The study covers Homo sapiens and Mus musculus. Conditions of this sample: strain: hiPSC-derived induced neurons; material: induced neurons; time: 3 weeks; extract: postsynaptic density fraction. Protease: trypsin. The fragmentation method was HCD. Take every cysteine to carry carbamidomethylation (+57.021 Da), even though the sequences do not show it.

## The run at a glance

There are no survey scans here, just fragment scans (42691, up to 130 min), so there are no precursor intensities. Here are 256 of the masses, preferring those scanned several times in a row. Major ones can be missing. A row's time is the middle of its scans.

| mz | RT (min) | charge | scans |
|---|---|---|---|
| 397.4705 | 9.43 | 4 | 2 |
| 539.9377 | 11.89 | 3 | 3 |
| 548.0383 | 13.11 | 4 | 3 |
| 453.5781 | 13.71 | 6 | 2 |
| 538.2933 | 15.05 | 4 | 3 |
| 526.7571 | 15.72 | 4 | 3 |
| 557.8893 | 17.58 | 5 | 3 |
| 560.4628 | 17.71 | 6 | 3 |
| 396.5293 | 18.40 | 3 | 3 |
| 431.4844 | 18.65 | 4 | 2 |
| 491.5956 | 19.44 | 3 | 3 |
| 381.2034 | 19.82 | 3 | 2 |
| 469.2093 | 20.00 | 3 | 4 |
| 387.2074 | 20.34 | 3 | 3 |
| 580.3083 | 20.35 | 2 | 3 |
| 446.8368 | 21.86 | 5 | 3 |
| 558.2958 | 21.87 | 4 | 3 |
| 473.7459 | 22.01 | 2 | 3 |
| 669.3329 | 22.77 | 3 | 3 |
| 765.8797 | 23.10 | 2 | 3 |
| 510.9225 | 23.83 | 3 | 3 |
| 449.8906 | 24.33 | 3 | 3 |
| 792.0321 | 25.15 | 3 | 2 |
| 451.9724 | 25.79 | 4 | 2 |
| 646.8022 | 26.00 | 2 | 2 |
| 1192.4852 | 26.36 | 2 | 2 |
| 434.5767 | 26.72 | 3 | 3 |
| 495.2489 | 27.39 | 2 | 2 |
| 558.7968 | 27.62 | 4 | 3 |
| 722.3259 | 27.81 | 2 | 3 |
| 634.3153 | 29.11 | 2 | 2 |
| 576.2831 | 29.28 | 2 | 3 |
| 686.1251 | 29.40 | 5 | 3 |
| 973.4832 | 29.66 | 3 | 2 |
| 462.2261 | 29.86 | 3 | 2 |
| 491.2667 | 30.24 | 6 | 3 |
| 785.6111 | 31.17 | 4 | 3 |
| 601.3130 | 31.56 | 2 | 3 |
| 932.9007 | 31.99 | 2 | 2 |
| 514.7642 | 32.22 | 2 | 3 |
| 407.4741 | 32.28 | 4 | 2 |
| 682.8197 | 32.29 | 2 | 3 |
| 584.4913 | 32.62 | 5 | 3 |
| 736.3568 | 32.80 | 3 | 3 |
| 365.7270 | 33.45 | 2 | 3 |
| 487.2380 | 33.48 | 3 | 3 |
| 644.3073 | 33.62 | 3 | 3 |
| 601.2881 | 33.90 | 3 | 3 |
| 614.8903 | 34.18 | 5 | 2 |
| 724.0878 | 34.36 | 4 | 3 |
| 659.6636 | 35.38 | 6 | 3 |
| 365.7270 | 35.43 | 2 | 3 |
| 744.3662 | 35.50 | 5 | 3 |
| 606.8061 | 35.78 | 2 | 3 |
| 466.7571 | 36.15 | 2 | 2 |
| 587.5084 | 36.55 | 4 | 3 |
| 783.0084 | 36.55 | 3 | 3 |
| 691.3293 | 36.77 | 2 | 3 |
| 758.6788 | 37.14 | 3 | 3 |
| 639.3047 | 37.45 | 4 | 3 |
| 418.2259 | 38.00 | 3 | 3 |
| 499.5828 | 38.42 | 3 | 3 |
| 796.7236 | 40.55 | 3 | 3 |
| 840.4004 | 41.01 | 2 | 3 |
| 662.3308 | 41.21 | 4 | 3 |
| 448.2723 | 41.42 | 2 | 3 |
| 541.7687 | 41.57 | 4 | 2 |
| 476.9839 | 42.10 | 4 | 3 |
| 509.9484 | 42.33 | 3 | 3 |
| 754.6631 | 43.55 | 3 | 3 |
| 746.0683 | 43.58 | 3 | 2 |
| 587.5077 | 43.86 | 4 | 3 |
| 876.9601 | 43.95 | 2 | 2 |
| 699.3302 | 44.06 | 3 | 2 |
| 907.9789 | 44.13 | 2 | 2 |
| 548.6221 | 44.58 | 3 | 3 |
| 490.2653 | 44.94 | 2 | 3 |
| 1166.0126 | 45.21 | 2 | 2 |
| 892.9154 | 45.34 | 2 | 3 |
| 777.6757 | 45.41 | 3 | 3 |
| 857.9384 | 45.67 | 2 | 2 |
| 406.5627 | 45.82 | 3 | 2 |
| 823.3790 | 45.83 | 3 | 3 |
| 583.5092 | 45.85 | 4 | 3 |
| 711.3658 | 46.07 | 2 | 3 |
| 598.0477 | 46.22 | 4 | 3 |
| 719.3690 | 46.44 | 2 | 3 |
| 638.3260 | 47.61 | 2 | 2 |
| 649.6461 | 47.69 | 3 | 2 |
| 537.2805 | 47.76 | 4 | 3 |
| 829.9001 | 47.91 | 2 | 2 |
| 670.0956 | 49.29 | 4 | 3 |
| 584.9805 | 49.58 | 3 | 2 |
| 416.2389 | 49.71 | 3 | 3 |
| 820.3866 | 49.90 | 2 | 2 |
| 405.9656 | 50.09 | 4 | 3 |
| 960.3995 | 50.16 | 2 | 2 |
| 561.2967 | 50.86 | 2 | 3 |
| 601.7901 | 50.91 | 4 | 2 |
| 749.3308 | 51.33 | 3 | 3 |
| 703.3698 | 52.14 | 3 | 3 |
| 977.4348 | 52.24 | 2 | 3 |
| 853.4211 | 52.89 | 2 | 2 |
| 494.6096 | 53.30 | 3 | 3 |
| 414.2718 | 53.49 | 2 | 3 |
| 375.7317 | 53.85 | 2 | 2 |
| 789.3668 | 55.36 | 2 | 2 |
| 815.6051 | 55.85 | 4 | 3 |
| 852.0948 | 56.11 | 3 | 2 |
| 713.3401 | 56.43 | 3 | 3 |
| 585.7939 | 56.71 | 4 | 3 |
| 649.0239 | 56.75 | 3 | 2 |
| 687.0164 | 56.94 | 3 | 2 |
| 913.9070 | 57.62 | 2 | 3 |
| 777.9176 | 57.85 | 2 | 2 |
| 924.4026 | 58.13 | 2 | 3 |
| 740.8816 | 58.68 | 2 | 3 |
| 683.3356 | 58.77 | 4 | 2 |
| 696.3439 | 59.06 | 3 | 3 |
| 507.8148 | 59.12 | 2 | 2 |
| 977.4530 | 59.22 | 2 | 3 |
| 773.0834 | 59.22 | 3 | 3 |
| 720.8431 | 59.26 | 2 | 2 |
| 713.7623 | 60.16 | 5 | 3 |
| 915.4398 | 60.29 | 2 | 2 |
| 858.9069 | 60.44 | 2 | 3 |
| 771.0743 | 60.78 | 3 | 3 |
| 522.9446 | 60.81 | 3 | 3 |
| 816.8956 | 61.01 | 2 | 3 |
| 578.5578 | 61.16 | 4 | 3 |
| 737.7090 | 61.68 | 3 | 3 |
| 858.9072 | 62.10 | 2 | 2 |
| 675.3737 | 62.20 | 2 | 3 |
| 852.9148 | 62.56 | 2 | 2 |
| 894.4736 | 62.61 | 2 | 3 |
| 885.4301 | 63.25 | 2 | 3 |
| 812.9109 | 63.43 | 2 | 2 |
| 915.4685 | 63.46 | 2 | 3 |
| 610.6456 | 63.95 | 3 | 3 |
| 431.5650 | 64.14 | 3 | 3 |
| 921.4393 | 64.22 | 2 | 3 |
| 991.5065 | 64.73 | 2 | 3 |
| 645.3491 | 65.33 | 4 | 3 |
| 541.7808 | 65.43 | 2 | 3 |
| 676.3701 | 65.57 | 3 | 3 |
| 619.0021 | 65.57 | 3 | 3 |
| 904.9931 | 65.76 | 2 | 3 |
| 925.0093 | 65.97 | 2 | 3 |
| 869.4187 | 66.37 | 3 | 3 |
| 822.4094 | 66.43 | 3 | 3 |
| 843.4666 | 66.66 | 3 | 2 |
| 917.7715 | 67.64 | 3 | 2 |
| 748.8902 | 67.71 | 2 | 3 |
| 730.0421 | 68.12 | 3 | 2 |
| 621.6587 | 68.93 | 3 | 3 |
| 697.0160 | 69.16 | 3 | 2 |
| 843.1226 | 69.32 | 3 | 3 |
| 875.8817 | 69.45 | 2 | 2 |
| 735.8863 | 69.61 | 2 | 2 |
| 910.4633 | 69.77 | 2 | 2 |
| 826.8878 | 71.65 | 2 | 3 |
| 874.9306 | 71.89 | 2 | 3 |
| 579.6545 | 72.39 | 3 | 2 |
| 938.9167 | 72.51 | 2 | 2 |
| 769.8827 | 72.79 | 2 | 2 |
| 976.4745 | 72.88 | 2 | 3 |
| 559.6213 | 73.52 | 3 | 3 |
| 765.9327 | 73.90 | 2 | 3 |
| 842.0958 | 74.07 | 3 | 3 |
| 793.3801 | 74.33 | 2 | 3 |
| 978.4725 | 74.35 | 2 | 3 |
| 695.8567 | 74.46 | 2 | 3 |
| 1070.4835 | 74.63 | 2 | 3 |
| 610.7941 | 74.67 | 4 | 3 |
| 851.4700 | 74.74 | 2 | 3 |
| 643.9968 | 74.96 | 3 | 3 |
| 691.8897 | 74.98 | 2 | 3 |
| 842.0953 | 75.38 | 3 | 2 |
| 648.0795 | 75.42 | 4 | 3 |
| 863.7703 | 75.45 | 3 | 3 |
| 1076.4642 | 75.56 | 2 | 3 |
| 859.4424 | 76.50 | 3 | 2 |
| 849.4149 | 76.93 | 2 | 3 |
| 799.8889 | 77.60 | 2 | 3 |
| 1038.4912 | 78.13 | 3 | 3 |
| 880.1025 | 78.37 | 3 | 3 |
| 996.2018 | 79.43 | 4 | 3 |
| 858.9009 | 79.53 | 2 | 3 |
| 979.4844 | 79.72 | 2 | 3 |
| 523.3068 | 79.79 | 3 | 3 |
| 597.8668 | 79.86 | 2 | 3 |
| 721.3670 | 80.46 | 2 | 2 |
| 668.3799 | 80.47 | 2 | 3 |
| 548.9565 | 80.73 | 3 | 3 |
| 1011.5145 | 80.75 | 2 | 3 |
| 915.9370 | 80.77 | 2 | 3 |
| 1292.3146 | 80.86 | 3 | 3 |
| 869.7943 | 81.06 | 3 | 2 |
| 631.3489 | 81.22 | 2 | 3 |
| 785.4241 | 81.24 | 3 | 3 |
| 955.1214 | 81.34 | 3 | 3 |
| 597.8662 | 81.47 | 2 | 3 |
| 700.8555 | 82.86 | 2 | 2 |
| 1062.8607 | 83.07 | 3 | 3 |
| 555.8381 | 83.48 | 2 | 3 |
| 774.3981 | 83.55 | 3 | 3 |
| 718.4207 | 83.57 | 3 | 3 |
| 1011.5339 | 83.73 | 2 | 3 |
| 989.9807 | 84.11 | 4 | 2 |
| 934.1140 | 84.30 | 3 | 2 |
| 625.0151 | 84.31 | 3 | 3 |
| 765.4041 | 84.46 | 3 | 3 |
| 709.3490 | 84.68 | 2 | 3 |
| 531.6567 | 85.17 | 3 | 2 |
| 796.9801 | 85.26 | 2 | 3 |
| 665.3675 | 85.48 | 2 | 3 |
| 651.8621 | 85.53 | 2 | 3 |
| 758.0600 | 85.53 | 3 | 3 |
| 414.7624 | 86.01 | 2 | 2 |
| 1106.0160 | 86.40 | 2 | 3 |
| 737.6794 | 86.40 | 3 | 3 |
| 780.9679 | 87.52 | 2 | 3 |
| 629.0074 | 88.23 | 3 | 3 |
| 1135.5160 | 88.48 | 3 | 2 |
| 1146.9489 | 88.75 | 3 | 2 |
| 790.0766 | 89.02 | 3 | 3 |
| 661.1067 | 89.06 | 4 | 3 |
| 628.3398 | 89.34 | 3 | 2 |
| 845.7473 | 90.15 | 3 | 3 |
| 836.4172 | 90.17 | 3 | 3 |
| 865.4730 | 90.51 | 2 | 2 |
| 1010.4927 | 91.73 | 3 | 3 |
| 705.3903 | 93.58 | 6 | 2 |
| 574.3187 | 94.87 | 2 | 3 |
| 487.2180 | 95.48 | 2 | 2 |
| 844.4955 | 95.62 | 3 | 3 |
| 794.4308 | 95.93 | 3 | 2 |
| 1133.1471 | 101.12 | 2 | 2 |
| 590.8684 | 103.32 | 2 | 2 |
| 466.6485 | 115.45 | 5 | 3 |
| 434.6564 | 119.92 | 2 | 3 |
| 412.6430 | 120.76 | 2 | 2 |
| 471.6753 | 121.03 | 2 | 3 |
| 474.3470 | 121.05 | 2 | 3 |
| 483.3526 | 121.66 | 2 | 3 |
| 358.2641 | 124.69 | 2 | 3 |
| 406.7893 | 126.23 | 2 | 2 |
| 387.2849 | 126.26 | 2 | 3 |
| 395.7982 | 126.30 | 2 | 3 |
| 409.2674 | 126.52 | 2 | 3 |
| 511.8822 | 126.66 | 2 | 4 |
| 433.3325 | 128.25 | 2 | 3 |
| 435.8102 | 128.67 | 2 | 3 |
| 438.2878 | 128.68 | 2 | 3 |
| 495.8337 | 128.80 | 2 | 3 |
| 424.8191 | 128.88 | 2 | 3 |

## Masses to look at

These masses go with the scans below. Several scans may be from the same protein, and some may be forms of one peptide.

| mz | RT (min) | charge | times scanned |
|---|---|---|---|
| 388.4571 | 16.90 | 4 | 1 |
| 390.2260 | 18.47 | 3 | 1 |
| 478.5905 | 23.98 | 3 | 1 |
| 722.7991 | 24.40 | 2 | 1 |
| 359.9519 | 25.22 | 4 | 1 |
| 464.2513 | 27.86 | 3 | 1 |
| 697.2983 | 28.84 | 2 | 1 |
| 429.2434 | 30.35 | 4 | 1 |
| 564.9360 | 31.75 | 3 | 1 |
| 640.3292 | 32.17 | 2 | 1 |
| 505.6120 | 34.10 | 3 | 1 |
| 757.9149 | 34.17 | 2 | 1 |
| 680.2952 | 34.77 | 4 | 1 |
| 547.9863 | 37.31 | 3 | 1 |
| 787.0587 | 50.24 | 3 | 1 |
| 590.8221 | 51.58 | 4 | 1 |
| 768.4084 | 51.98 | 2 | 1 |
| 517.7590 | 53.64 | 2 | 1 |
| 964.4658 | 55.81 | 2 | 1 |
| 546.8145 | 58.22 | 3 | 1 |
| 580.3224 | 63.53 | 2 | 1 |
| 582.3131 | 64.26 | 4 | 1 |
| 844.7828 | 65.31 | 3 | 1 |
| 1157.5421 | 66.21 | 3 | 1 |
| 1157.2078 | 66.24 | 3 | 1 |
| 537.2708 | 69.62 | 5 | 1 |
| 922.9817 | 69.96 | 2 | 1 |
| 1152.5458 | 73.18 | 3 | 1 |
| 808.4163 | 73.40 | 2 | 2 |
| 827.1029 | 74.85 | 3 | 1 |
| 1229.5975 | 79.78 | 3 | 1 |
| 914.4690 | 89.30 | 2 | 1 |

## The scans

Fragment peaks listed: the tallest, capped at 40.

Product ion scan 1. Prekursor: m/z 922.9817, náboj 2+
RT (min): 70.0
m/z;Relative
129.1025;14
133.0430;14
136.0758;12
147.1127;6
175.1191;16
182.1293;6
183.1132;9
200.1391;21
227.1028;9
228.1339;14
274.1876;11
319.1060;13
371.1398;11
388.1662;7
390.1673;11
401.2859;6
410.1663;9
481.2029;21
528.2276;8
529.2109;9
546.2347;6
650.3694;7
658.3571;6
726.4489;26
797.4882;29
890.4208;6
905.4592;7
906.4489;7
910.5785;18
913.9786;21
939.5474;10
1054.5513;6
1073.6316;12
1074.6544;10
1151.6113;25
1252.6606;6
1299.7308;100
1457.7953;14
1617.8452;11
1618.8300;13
Marked peaks: 133.0430 is Imm-C(cam); 136.0758 is Imm-Y; 175.1191 is y1+; 200.1391 is a2+; 227.1028 is int(PE); 228.1339 is b2+; 319.1060 is int(CGT); 371.1398 is b3-NH3+; 388.1662 is b3+; 390.1673 is int(PEY); 401.2859 is y3+; 528.2276 is b5-H2O+; 529.2109 is b5-NH3+; 546.2347 is b5+; 650.3694 is y11++; 726.4489 is y6+; 797.4882 is y7+; 910.5785 is y8+; 913.9786 is precursor-H2O++; 1073.6316 is y9+; 1299.7308 is y11+; 1457.7953 is y13+; 1617.8452 is y14+
Matches:
* QVCGTPEYIAPEVILR - confident, 99%

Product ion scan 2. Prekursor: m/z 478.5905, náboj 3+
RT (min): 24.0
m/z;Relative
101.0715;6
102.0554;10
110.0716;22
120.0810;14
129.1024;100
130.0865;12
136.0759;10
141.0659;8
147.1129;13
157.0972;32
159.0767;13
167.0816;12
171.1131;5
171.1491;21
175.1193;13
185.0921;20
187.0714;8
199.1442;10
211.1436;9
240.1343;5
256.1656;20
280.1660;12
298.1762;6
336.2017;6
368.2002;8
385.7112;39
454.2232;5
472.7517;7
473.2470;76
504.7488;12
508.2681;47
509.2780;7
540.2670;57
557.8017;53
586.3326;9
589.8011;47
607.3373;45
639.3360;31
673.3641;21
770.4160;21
Marked peaks: 129.1024 is a2+; 157.0972 is b2+; 175.1193 is y1+; 256.1656 is b3+; 336.2017 is y6-CH4SO++; 368.2002 is y6++; 454.2232 is y8++; 472.7517 is y9-CH4SO++; 504.7488 is y9++; 508.2681 is y10-CH4SO++; 540.2670 is y10++; 557.8017 is y11-CH4SO++; 589.8011 is y11++; 607.3373 is y12-CH4SO++; 639.3360 is y12++
Matches:
* GVVVATGDRTVM[+15.9949]GR - confident, 99%

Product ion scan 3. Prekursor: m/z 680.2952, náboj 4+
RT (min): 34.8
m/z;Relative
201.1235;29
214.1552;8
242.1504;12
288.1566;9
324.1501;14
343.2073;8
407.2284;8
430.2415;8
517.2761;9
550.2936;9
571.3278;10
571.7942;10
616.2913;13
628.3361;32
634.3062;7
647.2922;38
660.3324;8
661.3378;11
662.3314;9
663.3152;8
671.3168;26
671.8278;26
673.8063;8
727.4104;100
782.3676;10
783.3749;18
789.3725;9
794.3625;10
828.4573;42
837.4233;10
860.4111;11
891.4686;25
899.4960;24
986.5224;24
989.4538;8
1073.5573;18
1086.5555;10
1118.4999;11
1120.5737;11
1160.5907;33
Marked peaks: 324.1501 is y5++; 616.2913 is b11++; 647.2922 is y5+; 673.8063 is b12++; 794.3625 is y6+
Matches:
* LKDDGRTCADVDECSTTFPCSQR - tentative, 60%
Another precursor seems to contribute: SLSSSATPLSSPAR [z=2] - 201.1235 is b2+; 288.1566 is b3+; 343.2073 is y3+; 430.2415 is y4+; 517.2761 is y5+; 634.3062 is b7+; 727.4104 is y7+; 828.4573 is y8+; 899.4960 is y9+; 986.5224 is y10+; 1073.5573 is y11+; 1160.5907 is y12+

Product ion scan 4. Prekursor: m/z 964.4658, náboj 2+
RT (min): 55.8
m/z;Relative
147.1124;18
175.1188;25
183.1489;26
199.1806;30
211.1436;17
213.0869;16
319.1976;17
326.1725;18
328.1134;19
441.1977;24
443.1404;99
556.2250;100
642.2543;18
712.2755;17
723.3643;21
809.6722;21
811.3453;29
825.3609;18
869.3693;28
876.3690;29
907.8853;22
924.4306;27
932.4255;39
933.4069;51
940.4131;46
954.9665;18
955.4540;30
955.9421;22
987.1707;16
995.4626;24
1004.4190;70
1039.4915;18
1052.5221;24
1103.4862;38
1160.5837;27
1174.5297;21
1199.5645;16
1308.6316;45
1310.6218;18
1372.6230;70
Marked peaks: 147.1124 is y1+; 199.1806 is a2+; 319.1976 is y3+; 955.4540 is precursor-H2O++; 955.9421 is precursor-NH3++; 1052.5221 is y9+; 1199.5645 is y10+
Matches:
* IISESAQM[+15.9949]NEFETLTAK - fairly confident, 90%
Another precursor seems to contribute: LPDDDPTAVAGSFSCTM[+15.9949]K [z=2] - 211.1436 is b2+; 326.1725 is b3+; 441.1977 is b4+; 556.2250 is b5+; 642.2543 is y5+; 825.3609 is b8+; 924.4306 is b9+; 995.4626 is b10+; 1004.4190 is y9+; 1103.4862 is y10+; 1174.5297 is y11+; 1372.6230 is y13+

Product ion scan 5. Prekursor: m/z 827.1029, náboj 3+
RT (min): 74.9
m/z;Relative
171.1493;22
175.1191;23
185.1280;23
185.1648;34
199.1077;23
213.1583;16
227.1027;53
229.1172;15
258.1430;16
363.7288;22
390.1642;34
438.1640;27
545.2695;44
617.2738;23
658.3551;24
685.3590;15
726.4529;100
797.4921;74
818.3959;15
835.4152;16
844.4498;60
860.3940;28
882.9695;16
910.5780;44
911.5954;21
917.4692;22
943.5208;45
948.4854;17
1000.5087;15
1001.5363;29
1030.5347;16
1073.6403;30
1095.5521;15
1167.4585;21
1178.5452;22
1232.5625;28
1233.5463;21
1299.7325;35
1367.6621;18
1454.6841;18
Marked peaks: 175.1191 is y1+; 363.7288 is y6++; 390.1642 is int(PEY); 726.4529 is y6+; 797.4921 is y7+; 910.5780 is y8+; 1073.6403 is y9+; 1095.5521 is b19++; 1178.5452 is b10+; 1299.7325 is y11+
Matches:
* EFLDKQVCGTPEYIAPEVILR with an M+2 precursor - fairly confident, 90%

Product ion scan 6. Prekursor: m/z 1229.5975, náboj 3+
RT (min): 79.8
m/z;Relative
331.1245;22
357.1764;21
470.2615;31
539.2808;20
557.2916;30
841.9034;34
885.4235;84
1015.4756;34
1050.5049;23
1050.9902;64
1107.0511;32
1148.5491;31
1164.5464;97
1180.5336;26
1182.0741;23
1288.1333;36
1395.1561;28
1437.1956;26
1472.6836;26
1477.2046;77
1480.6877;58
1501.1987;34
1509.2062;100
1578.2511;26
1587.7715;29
Marked peaks: 331.1245 is int(QDS); 357.1764 is int(LQD); 470.2615 is b4+; 539.2808 is b5-H2O+; 557.2916 is b5+; 841.9034 is y14++; 885.4235 is y15++; 1050.5049 is y18++; 1107.0511 is y19++; 1148.5491 is y20-CH4SO++; 1180.5336 is y20++; 1288.1333 is b24++; 1395.1561 is y24++; 1477.2046 is y27-CH4SO++; 1480.6877 is y26++; 1509.2062 is y27++
Matches:
* LLQDSLGGNSQTIM[+15.9949]IACVSPSDRDFM[+15.9949]ETLNTLK - fairly confident, 90%

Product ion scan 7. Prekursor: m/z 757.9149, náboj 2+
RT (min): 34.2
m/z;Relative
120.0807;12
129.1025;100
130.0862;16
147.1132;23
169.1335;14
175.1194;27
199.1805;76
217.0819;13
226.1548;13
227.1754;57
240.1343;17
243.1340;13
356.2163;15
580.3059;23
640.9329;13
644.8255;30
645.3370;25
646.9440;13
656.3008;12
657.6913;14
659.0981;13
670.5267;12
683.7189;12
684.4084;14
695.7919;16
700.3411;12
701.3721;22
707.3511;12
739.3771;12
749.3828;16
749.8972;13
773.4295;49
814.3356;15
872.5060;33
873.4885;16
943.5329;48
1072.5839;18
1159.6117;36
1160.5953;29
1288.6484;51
Marked peaks: 129.1025 is y1-H2O+; 130.0862 is y1-NH3+; 147.1132 is y1+; 199.1805 is a2+; 217.0819 is int(ES); 227.1754 is b2+; 243.1340 is int(LE); 356.2163 is b3+; 580.3059 is y10++; 644.8255 is y11++; 701.3721 is y12++; 773.4295 is y6+; 872.5060 is y7+; 943.5329 is y8+; 1072.5839 is y9+; 1159.6117 is y10+; 1288.6484 is y11+
Matches:
* LLESEAVNENLRK - confident, 99%

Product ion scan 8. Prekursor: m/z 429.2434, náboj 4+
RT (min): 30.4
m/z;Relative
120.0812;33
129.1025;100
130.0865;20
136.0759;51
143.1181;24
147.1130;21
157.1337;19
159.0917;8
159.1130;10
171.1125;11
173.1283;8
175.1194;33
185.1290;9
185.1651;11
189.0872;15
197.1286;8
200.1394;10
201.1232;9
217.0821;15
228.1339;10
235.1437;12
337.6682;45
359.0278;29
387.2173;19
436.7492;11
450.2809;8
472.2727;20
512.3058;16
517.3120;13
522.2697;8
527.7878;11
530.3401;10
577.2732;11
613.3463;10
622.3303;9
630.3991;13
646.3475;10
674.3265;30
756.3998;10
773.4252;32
Marked peaks: 129.1025 is y1-H2O+; 130.0865 is y1-NH3+; 147.1130 is y1+; 200.1394 is b2+; 387.2173 is y6++; 436.7492 is y7++; 472.2727 is y8++; 527.7878 is y9-H2O++; 530.3401 is y4+; 756.3998 is y6-NH3+; 773.4252 is y6+
Matches:
* AKLLESEAVNENLRK - fairly confident, 90%

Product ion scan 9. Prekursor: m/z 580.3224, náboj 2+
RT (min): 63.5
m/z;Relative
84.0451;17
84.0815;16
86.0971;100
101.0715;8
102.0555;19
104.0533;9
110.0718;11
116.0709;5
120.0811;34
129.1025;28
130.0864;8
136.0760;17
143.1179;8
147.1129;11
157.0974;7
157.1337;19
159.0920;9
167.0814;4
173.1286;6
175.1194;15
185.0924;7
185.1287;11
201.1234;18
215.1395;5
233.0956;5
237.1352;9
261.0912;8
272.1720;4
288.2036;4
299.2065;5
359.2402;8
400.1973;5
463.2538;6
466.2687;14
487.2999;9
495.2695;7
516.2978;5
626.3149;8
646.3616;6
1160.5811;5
Marked peaks: -
Matches: none found

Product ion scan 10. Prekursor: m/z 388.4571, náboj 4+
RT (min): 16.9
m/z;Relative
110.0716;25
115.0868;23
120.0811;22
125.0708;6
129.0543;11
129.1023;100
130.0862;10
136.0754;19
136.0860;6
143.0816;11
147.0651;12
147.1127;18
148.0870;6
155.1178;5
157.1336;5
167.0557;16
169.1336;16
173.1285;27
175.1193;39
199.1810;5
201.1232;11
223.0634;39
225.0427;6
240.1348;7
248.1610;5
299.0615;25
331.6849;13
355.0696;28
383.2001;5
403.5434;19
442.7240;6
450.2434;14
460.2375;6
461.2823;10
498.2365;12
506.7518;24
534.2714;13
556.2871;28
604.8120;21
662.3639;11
Marked peaks: 110.0716 is Imm-H; 115.0868 is a2+; 125.0708 is b2-H2O+; 130.0862 is y3+++; 143.0816 is b2+; 175.1193 is y1+; 403.5434 is y10+++; 442.7240 is y7++; 498.2365 is y8-NH3++; 506.7518 is y8++; 556.2871 is y9++; 604.8120 is y10++
Matches:
* AALSPVQEHETGRR - confident, 99%

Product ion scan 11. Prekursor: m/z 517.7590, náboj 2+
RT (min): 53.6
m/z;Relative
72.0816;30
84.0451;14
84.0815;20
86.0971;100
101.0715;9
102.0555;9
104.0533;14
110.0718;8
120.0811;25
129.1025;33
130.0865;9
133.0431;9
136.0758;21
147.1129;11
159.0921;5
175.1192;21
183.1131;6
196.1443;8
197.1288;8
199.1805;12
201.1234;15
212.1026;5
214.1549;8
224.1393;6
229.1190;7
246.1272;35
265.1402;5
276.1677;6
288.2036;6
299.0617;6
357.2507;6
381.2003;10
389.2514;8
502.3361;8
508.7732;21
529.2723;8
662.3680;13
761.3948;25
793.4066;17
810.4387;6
Marked peaks: 86.0971 is Imm-L/I; 120.0811 is Imm-F; 133.0431 is a1+; 175.1192 is y1+; 246.1272 is a2+; 381.2003 is y7++; 761.3948 is y7+
Matches:
* CLPGFLGDR - fairly confident, 90%

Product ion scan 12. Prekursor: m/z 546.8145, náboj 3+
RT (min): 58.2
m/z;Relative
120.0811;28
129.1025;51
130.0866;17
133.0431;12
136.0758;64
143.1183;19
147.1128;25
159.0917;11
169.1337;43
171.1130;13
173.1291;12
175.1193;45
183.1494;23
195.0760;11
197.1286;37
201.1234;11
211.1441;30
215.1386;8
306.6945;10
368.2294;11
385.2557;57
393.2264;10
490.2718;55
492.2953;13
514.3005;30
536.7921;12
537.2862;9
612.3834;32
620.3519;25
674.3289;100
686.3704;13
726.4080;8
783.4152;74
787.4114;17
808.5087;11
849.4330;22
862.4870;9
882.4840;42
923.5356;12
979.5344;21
Marked peaks: -
Matches: unknown
Seems to contain ions of: VDKITEYLCEPLR [z=3] - 175.1193 is y1+; 385.2557 is y3+; 514.3005 is y4+; 674.3289 is y5+; 686.3704 is b6+; 787.4114 is y6+; 849.4330 is b7+

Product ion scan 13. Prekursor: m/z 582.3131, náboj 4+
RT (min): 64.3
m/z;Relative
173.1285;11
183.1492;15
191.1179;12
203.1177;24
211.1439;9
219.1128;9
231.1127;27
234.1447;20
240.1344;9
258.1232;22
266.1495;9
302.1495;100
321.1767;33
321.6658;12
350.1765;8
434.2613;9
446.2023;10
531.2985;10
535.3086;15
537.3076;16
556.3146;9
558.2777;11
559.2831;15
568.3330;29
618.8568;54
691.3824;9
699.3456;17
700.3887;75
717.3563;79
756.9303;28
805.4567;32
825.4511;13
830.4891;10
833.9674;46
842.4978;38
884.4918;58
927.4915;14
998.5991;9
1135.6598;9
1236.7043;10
Marked peaks: 321.6658 is b8-H2O++; 350.1765 is b9-H2O++; 537.3076 is y14+++; 556.3146 is y9++; 699.3456 is b9-H2O+; 717.3563 is b9+; 805.4567 is y14++; 825.4511 is y15-NH3++; 833.9674 is y15++; 884.4918 is y16++
Matches:
* SGAGKSATGNTILGRSAFFSQLR - tentative, 60%

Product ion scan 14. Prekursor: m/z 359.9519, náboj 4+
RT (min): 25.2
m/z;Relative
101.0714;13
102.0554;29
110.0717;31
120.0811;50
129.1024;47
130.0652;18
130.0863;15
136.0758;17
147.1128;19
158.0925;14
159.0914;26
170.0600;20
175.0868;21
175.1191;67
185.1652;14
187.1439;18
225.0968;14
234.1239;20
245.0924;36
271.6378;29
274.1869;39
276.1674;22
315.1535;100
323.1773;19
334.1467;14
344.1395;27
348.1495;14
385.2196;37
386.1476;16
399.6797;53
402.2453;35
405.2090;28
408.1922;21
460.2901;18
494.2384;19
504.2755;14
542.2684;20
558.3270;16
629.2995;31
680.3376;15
Marked peaks: 101.0714 is Imm-Q; 102.0554 is Imm-E; 110.0717 is Imm-H; 158.0925 is y1-NH3+; 175.1191 is y1+; 274.1869 is y2+; 385.2196 is y3-NH3+; 402.2453 is y3+; 680.3376 is b6+
Matches:
* KPHTESLELQVR - fairly confident, 90%

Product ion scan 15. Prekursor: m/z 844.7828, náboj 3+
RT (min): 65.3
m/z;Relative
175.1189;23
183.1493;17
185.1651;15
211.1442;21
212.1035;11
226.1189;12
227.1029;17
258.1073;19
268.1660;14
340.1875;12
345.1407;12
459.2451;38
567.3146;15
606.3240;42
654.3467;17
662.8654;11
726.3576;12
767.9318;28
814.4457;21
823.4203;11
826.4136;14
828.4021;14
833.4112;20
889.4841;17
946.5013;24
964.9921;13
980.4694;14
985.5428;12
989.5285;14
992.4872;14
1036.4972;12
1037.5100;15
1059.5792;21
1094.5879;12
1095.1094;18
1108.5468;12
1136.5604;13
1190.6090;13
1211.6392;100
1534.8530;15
Marked peaks: 183.1493 is int(PL-CO); 211.1442 is int(PL); 227.1029 is int(PE); 258.1073 is b2+; 340.1875 is int(LPE); 345.1407 is b3+; 606.3240 is y12++; 654.3467 is y13-NH3++; 662.8654 is y13++; 767.9318 is y15++; 889.4841 is y18++; 980.4694 is b10-H2O+; 985.5428 is y10+; 989.5285 is y20++; 1094.5879 is y22++; 1190.6090 is b12-H2O+; 1211.6392 is y12+; 1534.8530 is y15+
Matches:
* QESPLSLGADPLLPEGASRPPVSSK - fairly confident, 90%

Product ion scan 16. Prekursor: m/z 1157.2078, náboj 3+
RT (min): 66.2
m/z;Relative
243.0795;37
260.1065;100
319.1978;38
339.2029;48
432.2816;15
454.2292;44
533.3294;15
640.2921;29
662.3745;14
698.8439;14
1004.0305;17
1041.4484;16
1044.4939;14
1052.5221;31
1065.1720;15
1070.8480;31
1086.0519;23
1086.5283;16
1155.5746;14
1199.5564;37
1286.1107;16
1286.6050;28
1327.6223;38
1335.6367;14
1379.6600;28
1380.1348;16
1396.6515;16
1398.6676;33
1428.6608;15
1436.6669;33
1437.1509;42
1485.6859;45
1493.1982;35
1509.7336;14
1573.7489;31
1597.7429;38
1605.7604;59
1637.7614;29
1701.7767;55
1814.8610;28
Against scan 4, the neutral mass is about 1541.68 Da heavier. Recurring here: scan 4's y3+, y9+ and y10+.
Marked peaks: 260.1065 is b2+; 319.1978 is y3+; 339.2029 is int(PQI); 432.2816 is y4+; 454.2292 is int(PQID); 533.3294 is y5+; 640.2921 is int(PQIDAD); 662.3745 is y6+; 1052.5221 is y9+; 1070.8480 is y29+++; 1199.5564 is y10+; 1286.1107 is y23++; 1286.6050 is y23++ isotope; 1327.6223 is y11+; 1398.6676 is y12+; 1436.6669 is y26++; 1485.6859 is y13+; 1493.1982 is y27++; 1605.7604 is y29++; 1637.7614 is b15-H2O+; 1701.7767 is y15+; 1814.8610 is y16+
Matches:
* VCPQIDADNATDNKIISESAQM[+15.9949]NEFETLTAK - confident, 99%

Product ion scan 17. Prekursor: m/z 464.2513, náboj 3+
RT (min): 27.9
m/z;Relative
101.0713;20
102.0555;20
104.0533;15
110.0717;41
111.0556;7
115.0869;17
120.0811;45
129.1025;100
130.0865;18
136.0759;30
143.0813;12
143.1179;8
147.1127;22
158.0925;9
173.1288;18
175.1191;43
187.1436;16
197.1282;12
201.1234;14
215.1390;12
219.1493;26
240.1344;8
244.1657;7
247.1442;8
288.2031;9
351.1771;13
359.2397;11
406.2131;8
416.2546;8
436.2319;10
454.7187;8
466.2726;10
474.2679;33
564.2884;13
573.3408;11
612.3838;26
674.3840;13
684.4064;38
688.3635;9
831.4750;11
Marked peaks: 101.0713 is Imm-Q; 102.0555 is Imm-E; 104.0533 is Imm-M; 158.0925 is y1-NH3+; 175.1191 is y1+; 288.2031 is y2+; 359.2397 is y3+; 474.2679 is y4+; 573.3408 is y5+; 674.3840 is y6+
Matches:
* IKAM[+15.9949]QETVDALR - confident, 99%

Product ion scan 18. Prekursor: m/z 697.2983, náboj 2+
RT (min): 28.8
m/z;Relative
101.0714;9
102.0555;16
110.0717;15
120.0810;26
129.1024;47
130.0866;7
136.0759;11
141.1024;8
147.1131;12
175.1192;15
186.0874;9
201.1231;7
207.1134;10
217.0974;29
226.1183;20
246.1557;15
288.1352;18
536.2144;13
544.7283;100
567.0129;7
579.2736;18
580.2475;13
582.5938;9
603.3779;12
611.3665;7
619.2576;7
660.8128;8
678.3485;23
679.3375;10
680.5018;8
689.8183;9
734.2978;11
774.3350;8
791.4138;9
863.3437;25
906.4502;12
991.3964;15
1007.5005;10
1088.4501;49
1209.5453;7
Marked peaks: 101.0714 is Imm-Q; 102.0555 is Imm-E; 120.0810 is Imm-F; 175.1192 is y1+; 207.1134 is a2+; 217.0974 is b2-H2O+; 226.1183 is int(PQ); 246.1557 is y2+; 288.1352 is b3-H2O+; 536.2144 is y9-NH3++; 544.7283 is y9++; 580.2475 is y10++; 734.2978 is y6+; 863.3437 is y7+; 991.3964 is y8+; 1088.4501 is y9+
Matches:
* FSAPQEDEDEAR - confident, 99%

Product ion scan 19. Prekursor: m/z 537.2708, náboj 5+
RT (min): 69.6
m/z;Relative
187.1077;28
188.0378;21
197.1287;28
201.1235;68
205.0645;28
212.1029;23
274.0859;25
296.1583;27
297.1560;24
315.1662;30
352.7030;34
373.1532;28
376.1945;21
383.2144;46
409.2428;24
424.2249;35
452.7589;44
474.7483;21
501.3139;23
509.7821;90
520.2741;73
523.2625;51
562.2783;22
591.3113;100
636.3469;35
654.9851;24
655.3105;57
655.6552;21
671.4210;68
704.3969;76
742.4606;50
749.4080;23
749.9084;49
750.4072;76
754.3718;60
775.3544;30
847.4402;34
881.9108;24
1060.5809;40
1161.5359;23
Marked peaks: 205.0645 is b2+; 274.0859 is b3-H2O+; 296.1583 is y5++; 315.1662 is int(ADK); 352.7030 is y6++; 373.1532 is b4-H2O+; 383.2144 is y3+; 409.2428 is y7++; 452.7589 is y8++; 509.7821 is y9++; 520.2741 is y4+; 591.3113 is y5+; 704.3969 is y6+
Matches:
* GM[+15.9949]SVSDLADKLSTDDLNSLIAHAHR - fairly confident, 90%
Another precursor seems to contribute: GFQEVVTPNIFNSR [z=3] - 376.1945 is y3+; 523.2625 is y4+; 636.3469 is y5+; 847.4402 is y7+

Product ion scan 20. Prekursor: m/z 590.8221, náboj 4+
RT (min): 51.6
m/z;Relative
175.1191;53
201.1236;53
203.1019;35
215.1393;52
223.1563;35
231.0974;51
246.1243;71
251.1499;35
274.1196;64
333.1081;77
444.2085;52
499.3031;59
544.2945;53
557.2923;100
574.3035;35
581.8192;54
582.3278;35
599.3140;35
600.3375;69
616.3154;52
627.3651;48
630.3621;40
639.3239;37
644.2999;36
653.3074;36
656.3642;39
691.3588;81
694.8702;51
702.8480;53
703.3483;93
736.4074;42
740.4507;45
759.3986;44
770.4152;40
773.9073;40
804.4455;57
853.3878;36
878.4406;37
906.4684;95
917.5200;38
Marked peaks: 544.2945 is y4+; 582.3278 is b5-H2O+; 600.3375 is b5+; 627.3651 is y5-CH4SO+; 691.3588 is y5+; 694.8702 is y11++; 740.4507 is y6-CH4SO+; 770.4152 is b14-NH3++; 773.9073 is y13++; 804.4455 is y6+; 917.5200 is y7+
Matches:
* LKQTEITSATQNQLLFHM[+15.9949]LK - fairly confident, 90%

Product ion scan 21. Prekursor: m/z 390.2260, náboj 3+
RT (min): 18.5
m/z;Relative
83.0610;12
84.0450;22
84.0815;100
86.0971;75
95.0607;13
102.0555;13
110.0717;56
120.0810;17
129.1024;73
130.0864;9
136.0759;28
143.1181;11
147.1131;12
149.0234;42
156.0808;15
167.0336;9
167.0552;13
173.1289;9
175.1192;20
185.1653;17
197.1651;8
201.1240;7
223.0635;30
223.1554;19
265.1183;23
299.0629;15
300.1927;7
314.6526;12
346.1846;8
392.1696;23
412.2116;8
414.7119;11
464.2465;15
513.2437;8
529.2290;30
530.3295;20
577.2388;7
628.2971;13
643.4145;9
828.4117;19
Marked peaks: 84.0815 is Imm-K-NH3; 86.0971 is Imm-L/I; 110.0717 is Imm-H; 175.1192 is y1+; 265.1183 is y4++; 300.1927 is int(LVS); 314.6526 is y5++; 392.1696 is y3+; 414.7119 is y7++; 464.2465 is y8++; 529.2290 is y4+; 628.2971 is y5+; 828.4117 is y7+
Matches:
* KLVSIVHGCR - confident, 99%

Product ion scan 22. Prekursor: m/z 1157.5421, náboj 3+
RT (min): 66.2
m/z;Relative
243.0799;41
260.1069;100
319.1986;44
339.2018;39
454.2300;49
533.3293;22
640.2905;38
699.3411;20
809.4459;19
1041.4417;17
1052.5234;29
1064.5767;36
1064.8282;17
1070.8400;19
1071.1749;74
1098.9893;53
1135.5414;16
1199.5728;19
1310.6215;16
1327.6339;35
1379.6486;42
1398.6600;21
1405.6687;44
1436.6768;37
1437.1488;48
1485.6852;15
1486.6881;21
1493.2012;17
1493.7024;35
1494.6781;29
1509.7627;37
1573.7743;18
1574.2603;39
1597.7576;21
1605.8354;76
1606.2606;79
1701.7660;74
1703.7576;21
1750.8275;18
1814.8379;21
Marked peaks: 260.1069 is b2+; 319.1986 is y3+; 339.2018 is int(PQI); 454.2300 is int(PQID); 533.3293 is y5+; 640.2905 is int(PQIDAD); 809.4459 is y7+; 1052.5234 is y9+; 1071.1749 is y29+++; 1199.5728 is y10+; 1327.6339 is y11+; 1379.6486 is y25++; 1398.6600 is y12+; 1437.1488 is y26++; 1485.6852 is y13+; 1486.6881 is y13+ isotope; 1493.7024 is y27++; 1574.2603 is y29-CH4SO++; 1597.7576 is y29-NH3++; 1606.2606 is y29++; 1701.7660 is y15+; 1814.8379 is y16+
Matches:
* VCPQIDADNATDN[+0.9840]KIISESAQM[+15.9949]NEFETLTAK - tentative, 40%
* VCPQIDADN[+0.9840]ATDNKIISESAQM[+15.9949]NEFETLTAK - doubtful, 35%
Positional isomers that this scan does not fully resolve.

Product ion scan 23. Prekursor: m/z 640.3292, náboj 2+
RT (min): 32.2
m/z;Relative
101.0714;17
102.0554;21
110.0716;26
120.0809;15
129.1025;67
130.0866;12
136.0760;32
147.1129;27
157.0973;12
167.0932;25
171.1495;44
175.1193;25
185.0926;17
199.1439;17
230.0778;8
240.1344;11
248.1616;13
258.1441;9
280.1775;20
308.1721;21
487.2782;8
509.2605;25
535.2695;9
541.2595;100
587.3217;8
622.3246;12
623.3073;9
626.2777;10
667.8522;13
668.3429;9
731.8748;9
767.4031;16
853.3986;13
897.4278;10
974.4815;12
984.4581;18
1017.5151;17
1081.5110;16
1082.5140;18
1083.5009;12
Marked peaks: 101.0714 is Imm-Q; 136.0760 is Imm-Y; 171.1495 is a2+; 175.1193 is y1+; 199.1439 is b2+; 509.2605 is y9-CH4SO++; 541.2595 is y9++; 587.3217 is y5+; 897.4278 is y7+; 984.4581 is y8+; 1017.5151 is y9-CH4SO+; 1081.5110 is y9+; 1082.5140 is y9+ isotope
Matches:
* VVPSYM[+15.9949]QAVNR - confident, 99%

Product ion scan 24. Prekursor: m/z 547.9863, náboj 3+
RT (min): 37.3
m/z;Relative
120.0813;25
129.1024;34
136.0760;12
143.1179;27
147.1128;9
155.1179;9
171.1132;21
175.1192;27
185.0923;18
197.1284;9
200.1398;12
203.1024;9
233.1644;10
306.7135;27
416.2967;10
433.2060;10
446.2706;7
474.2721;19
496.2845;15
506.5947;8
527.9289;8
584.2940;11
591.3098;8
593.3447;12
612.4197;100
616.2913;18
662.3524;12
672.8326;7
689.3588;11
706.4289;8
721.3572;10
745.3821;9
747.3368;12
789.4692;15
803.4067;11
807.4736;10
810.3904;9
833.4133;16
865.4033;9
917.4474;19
Marked peaks: 120.0813 is Imm-F; 143.1179 is a2+; 171.1132 is b2+; 175.1192 is y1+; 197.1284 is int(PV); 200.1398 is y3-NH3++; 306.7135 is y5++; 416.2967 is y3+; 612.4197 is y5+; 803.4067 is b8+; 917.4474 is b9+
Matches:
* AVFKGGQDNIPVLKR - confident, 99%

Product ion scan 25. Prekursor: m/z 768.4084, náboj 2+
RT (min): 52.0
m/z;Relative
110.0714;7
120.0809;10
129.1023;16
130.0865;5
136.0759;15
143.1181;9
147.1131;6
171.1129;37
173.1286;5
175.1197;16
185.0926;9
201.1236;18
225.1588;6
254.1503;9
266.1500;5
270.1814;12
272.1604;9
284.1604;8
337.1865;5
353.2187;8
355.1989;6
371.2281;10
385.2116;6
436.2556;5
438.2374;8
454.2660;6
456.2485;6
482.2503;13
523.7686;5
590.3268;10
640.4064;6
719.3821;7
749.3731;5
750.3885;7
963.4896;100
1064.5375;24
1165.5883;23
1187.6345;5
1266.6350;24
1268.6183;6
Marked peaks: 120.0809 is Imm-F; 143.1181 is a2+; 171.1129 is b2+; 173.1286 is int(VT-CO); 175.1197 is y1+; 201.1236 is int(VT); 254.1503 is int(AVT-H2O); 270.1814 is b3+; 272.1604 is int(AVT); 353.2187 is b4-H2O+; 371.2281 is b4+; 454.2660 is b5-H2O+; 482.2503 is y8++; 523.7686 is y9-H2O++; 590.3268 is y5+; 963.4896 is y8+; 1064.5375 is y9+; 1165.5883 is y10+; 1266.6350 is y11+
Matches:
* VAVTTTPFENTSIR - confident, 99%

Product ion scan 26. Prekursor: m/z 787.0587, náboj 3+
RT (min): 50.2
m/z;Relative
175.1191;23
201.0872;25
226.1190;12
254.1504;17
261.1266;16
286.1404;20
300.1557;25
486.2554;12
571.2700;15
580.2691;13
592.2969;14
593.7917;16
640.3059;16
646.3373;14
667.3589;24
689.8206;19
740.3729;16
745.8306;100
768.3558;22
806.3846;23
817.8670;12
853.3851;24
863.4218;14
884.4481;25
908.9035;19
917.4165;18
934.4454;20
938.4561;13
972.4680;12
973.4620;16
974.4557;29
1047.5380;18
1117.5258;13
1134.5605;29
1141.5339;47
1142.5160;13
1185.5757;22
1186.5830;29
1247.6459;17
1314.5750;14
Marked peaks: 592.2969 is y5+; 640.3059 is b6+; 806.3846 is y7+; 917.4165 is y8-NH3+; 934.4454 is y8+; 1047.5380 is y9+; 1117.5258 is y10-NH3+; 1134.5605 is y10+; 1247.6459 is y11+
Matches:
* GNKEPNPM[+15.9949]VQLSIQDVTQESK with an M+1 precursor - fairly confident, 85%

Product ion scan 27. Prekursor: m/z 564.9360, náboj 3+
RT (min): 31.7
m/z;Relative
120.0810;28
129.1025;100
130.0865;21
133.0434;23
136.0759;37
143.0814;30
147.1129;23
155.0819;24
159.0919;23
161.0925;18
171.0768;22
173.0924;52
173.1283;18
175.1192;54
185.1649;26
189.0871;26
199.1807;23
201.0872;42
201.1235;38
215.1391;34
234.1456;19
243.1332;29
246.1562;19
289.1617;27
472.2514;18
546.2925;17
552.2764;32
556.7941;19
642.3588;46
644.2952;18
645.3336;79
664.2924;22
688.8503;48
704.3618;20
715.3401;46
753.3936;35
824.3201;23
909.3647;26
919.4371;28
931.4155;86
Marked peaks: -
Matches: no confident match

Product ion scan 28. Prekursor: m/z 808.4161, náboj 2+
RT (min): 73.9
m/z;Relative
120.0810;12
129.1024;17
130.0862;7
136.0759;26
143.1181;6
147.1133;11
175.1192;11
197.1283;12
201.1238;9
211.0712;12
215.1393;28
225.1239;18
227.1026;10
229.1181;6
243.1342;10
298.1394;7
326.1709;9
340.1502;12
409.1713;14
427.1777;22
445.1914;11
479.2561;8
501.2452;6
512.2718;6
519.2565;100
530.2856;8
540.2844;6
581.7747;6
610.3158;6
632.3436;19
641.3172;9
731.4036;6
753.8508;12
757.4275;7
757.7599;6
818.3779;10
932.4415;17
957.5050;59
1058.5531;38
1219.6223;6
Marked peaks: 129.1024 is y1-H2O+; 130.0862 is y1-NH3+; 147.1133 is y1+; 201.1238 is int(SI); 215.1393 is a2+; 225.1239 is b2-H2O+; 227.1026 is int(PE); 229.1181 is int(LD); 243.1342 is b2+; 326.1709 is int(PEV); 340.1502 is b3-H2O+; 445.1914 is b4+; 479.2561 is y8++; 501.2452 is y4-H2O+; 519.2565 is y4+; 632.3436 is y5+; 641.3172 is b6-H2O+; 731.4036 is y6+; 957.5050 is y8+; 1058.5531 is y9+
Matches:
* ELDSITPEVLPGW[+31.9898]K - fairly confident, 85%

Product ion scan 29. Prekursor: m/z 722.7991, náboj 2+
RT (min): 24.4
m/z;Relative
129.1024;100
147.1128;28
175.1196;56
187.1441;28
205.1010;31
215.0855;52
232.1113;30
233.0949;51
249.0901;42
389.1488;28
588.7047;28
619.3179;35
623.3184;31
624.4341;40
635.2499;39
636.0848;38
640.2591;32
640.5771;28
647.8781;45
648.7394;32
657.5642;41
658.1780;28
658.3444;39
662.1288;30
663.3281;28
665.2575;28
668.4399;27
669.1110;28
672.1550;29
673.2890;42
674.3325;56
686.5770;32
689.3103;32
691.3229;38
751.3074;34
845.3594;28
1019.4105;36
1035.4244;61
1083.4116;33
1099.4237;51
Marked peaks: 175.1196 is y1+; 205.1010 is a2+; 215.0855 is b2-H2O+; 233.0949 is b2+; 751.3074 is y6+; 1099.4237 is y9+
Matches:
* MTISNM[+15.9949]EADM[+15.9949]NR - fairly confident, 90%

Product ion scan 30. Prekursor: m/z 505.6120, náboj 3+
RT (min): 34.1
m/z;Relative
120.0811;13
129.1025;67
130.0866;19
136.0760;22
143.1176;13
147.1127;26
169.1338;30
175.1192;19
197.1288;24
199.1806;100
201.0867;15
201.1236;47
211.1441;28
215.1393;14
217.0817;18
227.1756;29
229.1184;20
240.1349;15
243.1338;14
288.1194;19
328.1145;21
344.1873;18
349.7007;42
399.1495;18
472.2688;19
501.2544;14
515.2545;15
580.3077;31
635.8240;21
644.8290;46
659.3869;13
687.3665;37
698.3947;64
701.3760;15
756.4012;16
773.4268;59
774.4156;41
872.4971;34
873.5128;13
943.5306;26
Same neutral mass as scan 7, at another charge and at about the same time. Shared peaks include scan 7's b2+, y1+, y6+, y7+, y8+, y10++, y11++ and y12++.
Marked peaks: 129.1025 is y1-H2O+; 130.0866 is y1-NH3+; 147.1127 is y1+; 199.1806 is a2+; 201.0867 is int(EA); 215.1393 is int(LE-CO); 217.0817 is int(ES); 227.1756 is b2+; 243.1338 is int(LE); 288.1194 is int(SEA); 472.2688 is y8++; 580.3077 is y10++; 635.8240 is y11-H2O++; 644.8290 is y11++; 659.3869 is y5+; 701.3760 is y12++; 756.4012 is y6-NH3+; 773.4268 is y6+; 872.4971 is y7+; 943.5306 is y8+
Matches:
* LLESEAVNENLRK - confident, 99%

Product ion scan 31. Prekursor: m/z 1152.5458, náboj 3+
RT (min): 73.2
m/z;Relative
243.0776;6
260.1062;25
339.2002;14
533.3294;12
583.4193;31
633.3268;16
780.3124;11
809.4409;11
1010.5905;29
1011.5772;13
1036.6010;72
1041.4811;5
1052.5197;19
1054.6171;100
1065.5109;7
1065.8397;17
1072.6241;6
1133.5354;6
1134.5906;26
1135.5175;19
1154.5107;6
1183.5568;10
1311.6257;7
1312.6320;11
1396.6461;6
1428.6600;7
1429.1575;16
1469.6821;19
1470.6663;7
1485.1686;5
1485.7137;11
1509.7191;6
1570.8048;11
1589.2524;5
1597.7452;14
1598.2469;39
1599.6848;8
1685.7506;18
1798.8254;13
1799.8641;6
Marked peaks: 260.1062 is b2+; 339.2002 is int(PQI); 533.3294 is y5+; 809.4409 is y7+; 1052.5197 is y9+; 1065.5109 is y29+++; 1065.8397 is y29+++ isotope; 1183.5568 is y10+; 1311.6257 is y11+; 1312.6320 is y11+ isotope; 1396.6461 is b25++; 1428.6600 is y26++; 1429.1575 is y26++ isotope; 1469.6821 is y13+; 1589.2524 is y29-NH3++; 1597.7452 is y29++; 1598.2469 is y29++ isotope; 1685.7506 is y15+; 1798.8254 is y16+
Matches:
* VCPQIDADNATDNKIISESAQMNEFETLTAK with an M+2 precursor - doubtful, 35%
* VCPQIDADNATDN[+0.9840]KIISESAQMNEFETLTAK with an M+1 precursor - doubtful, 25%
* VCPQIDADN[+0.9840]ATDNKIISESAQMNEFETLTAK with an M+1 precursor - doubtful, 25%
A deamidated peptide is hard to tell from a heavier isotope of the unmodified one.

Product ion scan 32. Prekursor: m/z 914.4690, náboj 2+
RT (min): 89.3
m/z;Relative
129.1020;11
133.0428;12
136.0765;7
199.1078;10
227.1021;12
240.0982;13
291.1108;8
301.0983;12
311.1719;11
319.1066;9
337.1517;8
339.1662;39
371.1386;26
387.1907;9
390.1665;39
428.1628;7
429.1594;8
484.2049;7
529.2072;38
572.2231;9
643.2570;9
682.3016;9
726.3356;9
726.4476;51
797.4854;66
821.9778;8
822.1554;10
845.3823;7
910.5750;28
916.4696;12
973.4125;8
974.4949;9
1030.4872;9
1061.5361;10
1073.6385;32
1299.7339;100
Against scan 1, this peptide measures about 17.03 Da lighter. Shared peaks include that scan's y6+, y7+, y8+, y9+ and y11+. Shifted by that mass: scan 1's b3+ to 371.1386, b5+ to 529.2072.
Marked peaks: 133.0428 is Imm-C(cam); 136.0765 is Imm-Y; 199.1078 is int(TP); 227.1021 is int(PE); 301.0983 is int(CGT-H2O); 319.1066 is int(CGT); 371.1386 is b3+; 390.1665 is int(PEY); 428.1628 is b4+; 529.2072 is b5+; 726.4476 is y6+; 797.4854 is y7+; 910.5750 is y8+; 1073.6385 is y9+; 1299.7339 is y11+
Matches:
* [-17.0265]-QVCGTPEYIAPEVILR - fairly confident, 90%

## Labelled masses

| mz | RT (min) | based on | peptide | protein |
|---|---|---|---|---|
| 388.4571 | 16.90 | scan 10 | AALSPVQEHETGRR | MAST1 |
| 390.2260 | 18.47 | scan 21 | KLVSIVHGCR | ESYT1 |
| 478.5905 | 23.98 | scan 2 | GVVVATGDRTVM[+15.9949]GR | ATP1A3 |
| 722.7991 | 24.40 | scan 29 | MTISNM[+15.9949]EADM[+15.9949]NR | KIF21A |
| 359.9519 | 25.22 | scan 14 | KPHTESLELQVR | ESYT1 |
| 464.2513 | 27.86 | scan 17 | IKAM[+15.9949]QETVDALR | KIF21A |
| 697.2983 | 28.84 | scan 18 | FSAPQEDEDEAR | MAST1 |
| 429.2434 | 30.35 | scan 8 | AKLLESEAVNENLRK | KIF21A |
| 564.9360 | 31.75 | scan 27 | unassigned | - |
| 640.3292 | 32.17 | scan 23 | VVPSYM[+15.9949]QAVNR | IPO4 |
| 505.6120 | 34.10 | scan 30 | LLESEAVNENLRK | KIF21A |
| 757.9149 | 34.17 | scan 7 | LLESEAVNENLRK | KIF21A |
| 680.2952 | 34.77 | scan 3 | LKDDGRTCADVDECSTTFPCSQR (uncertain) | LRP1, if the peptide is right |
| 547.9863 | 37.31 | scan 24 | AVFKGGQDNIPVLKR | ATP1A3 |
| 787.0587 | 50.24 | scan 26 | GNKEPNPM[+15.9949]VQLSIQDVTQESK with an M+1 precursor | ESYT1 |
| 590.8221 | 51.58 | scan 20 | LKQTEITSATQNQLLFHM[+15.9949]LK | KIF21A |
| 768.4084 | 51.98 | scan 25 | VAVTTTPFENTSIR | MAST1 |
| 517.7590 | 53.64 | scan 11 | CLPGFLGDR | LRP1 |
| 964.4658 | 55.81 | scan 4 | IISESAQM[+15.9949]NEFETLTAK | KIF21A |
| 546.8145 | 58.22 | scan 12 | unassigned | - |
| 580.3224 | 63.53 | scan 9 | unassigned | - |
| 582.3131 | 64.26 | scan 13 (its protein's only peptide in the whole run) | SGAGKSATGNTILGRSAFFSQLR (uncertain) | Gimap8, if the peptide is right (rests on one peptide) |
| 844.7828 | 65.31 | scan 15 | QESPLSLGADPLLPEGASRPPVSSK | MAST1 |
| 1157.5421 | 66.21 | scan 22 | VCPQIDADNATDN[+0.9840]KIISESAQM[+15.9949]NEFETLTAK (only a guess) | KIF21A, if the peptide is right |
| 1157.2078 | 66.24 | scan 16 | VCPQIDADNATDNKIISESAQM[+15.9949]NEFETLTAK | KIF21A |
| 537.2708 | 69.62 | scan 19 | GM[+15.9949]SVSDLADKLSTDDLNSLIAHAHR | IMMT |
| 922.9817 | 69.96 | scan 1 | QVCGTPEYIAPEVILR | MAST1 (or a close relative) |
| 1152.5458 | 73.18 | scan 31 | VCPQIDADNATDNKIISESAQMNEFETLTAK with an M+2 precursor (uncertain) | KIF21A |
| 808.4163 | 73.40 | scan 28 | ELDSITPEVLPGW[+31.9898]K | IMMT |
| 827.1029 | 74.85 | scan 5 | EFLDKQVCGTPEYIAPEVILR with an M+2 precursor | MAST1 (or a close relative) |
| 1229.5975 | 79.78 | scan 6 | LLQDSLGGNSQTIM[+15.9949]IACVSPSDRDFM[+15.9949]ETLNTLK | KIF21A (or a close relative) |
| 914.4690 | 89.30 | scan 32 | [-17.0265]-QVCGTPEYIAPEVILR | MAST1 (or a close relative) |

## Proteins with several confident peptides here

- Scans 1, 5, 10, 15, 18, 25 and 32: 6 peptides of Microtubule-associated serine/threonine-protein kinase 1 (MAST1, Q9Y2H9). These scans cover residues 541-561, 807-818, 1047-1060, 1334-1358 and 1410-1423 of its 1570 residues. 2 of the peptides could also come from a close relative.
- Scans 2 and 24: 2 peptides of Sodium/potassium-transporting ATPase subunit alpha-3 (ATP1A3, P13637). These scans cover residues 246-259 and 421-435 of its 1013 residues.
- Scans 4, 6, 7, 8, 16, 17, 20, 29, 30 and 31: 8 peptides of Kinesin-like protein KIF21A (KIF21A, Q7Z4S6). These scans cover residues 239-269, 331-363, 439-450, 491-505, 938-949 and 1069-1088 of its 1674 residues. 1 of the peptides could also come from a close relative. Scan 22 may belong here too.
- Scans 14, 21 and 26: 3 peptides of Extended synaptotagmin-1 (ESYT1, Q9BSJ8). These scans cover residues 495-515, 855-866 and 987-996 of its 1104 residues.
- Scans 19 and 28: 2 peptides of MICOS complex subunit MIC60 (IMMT, Q16891). These scans cover residues 372-410 of its 758 residues.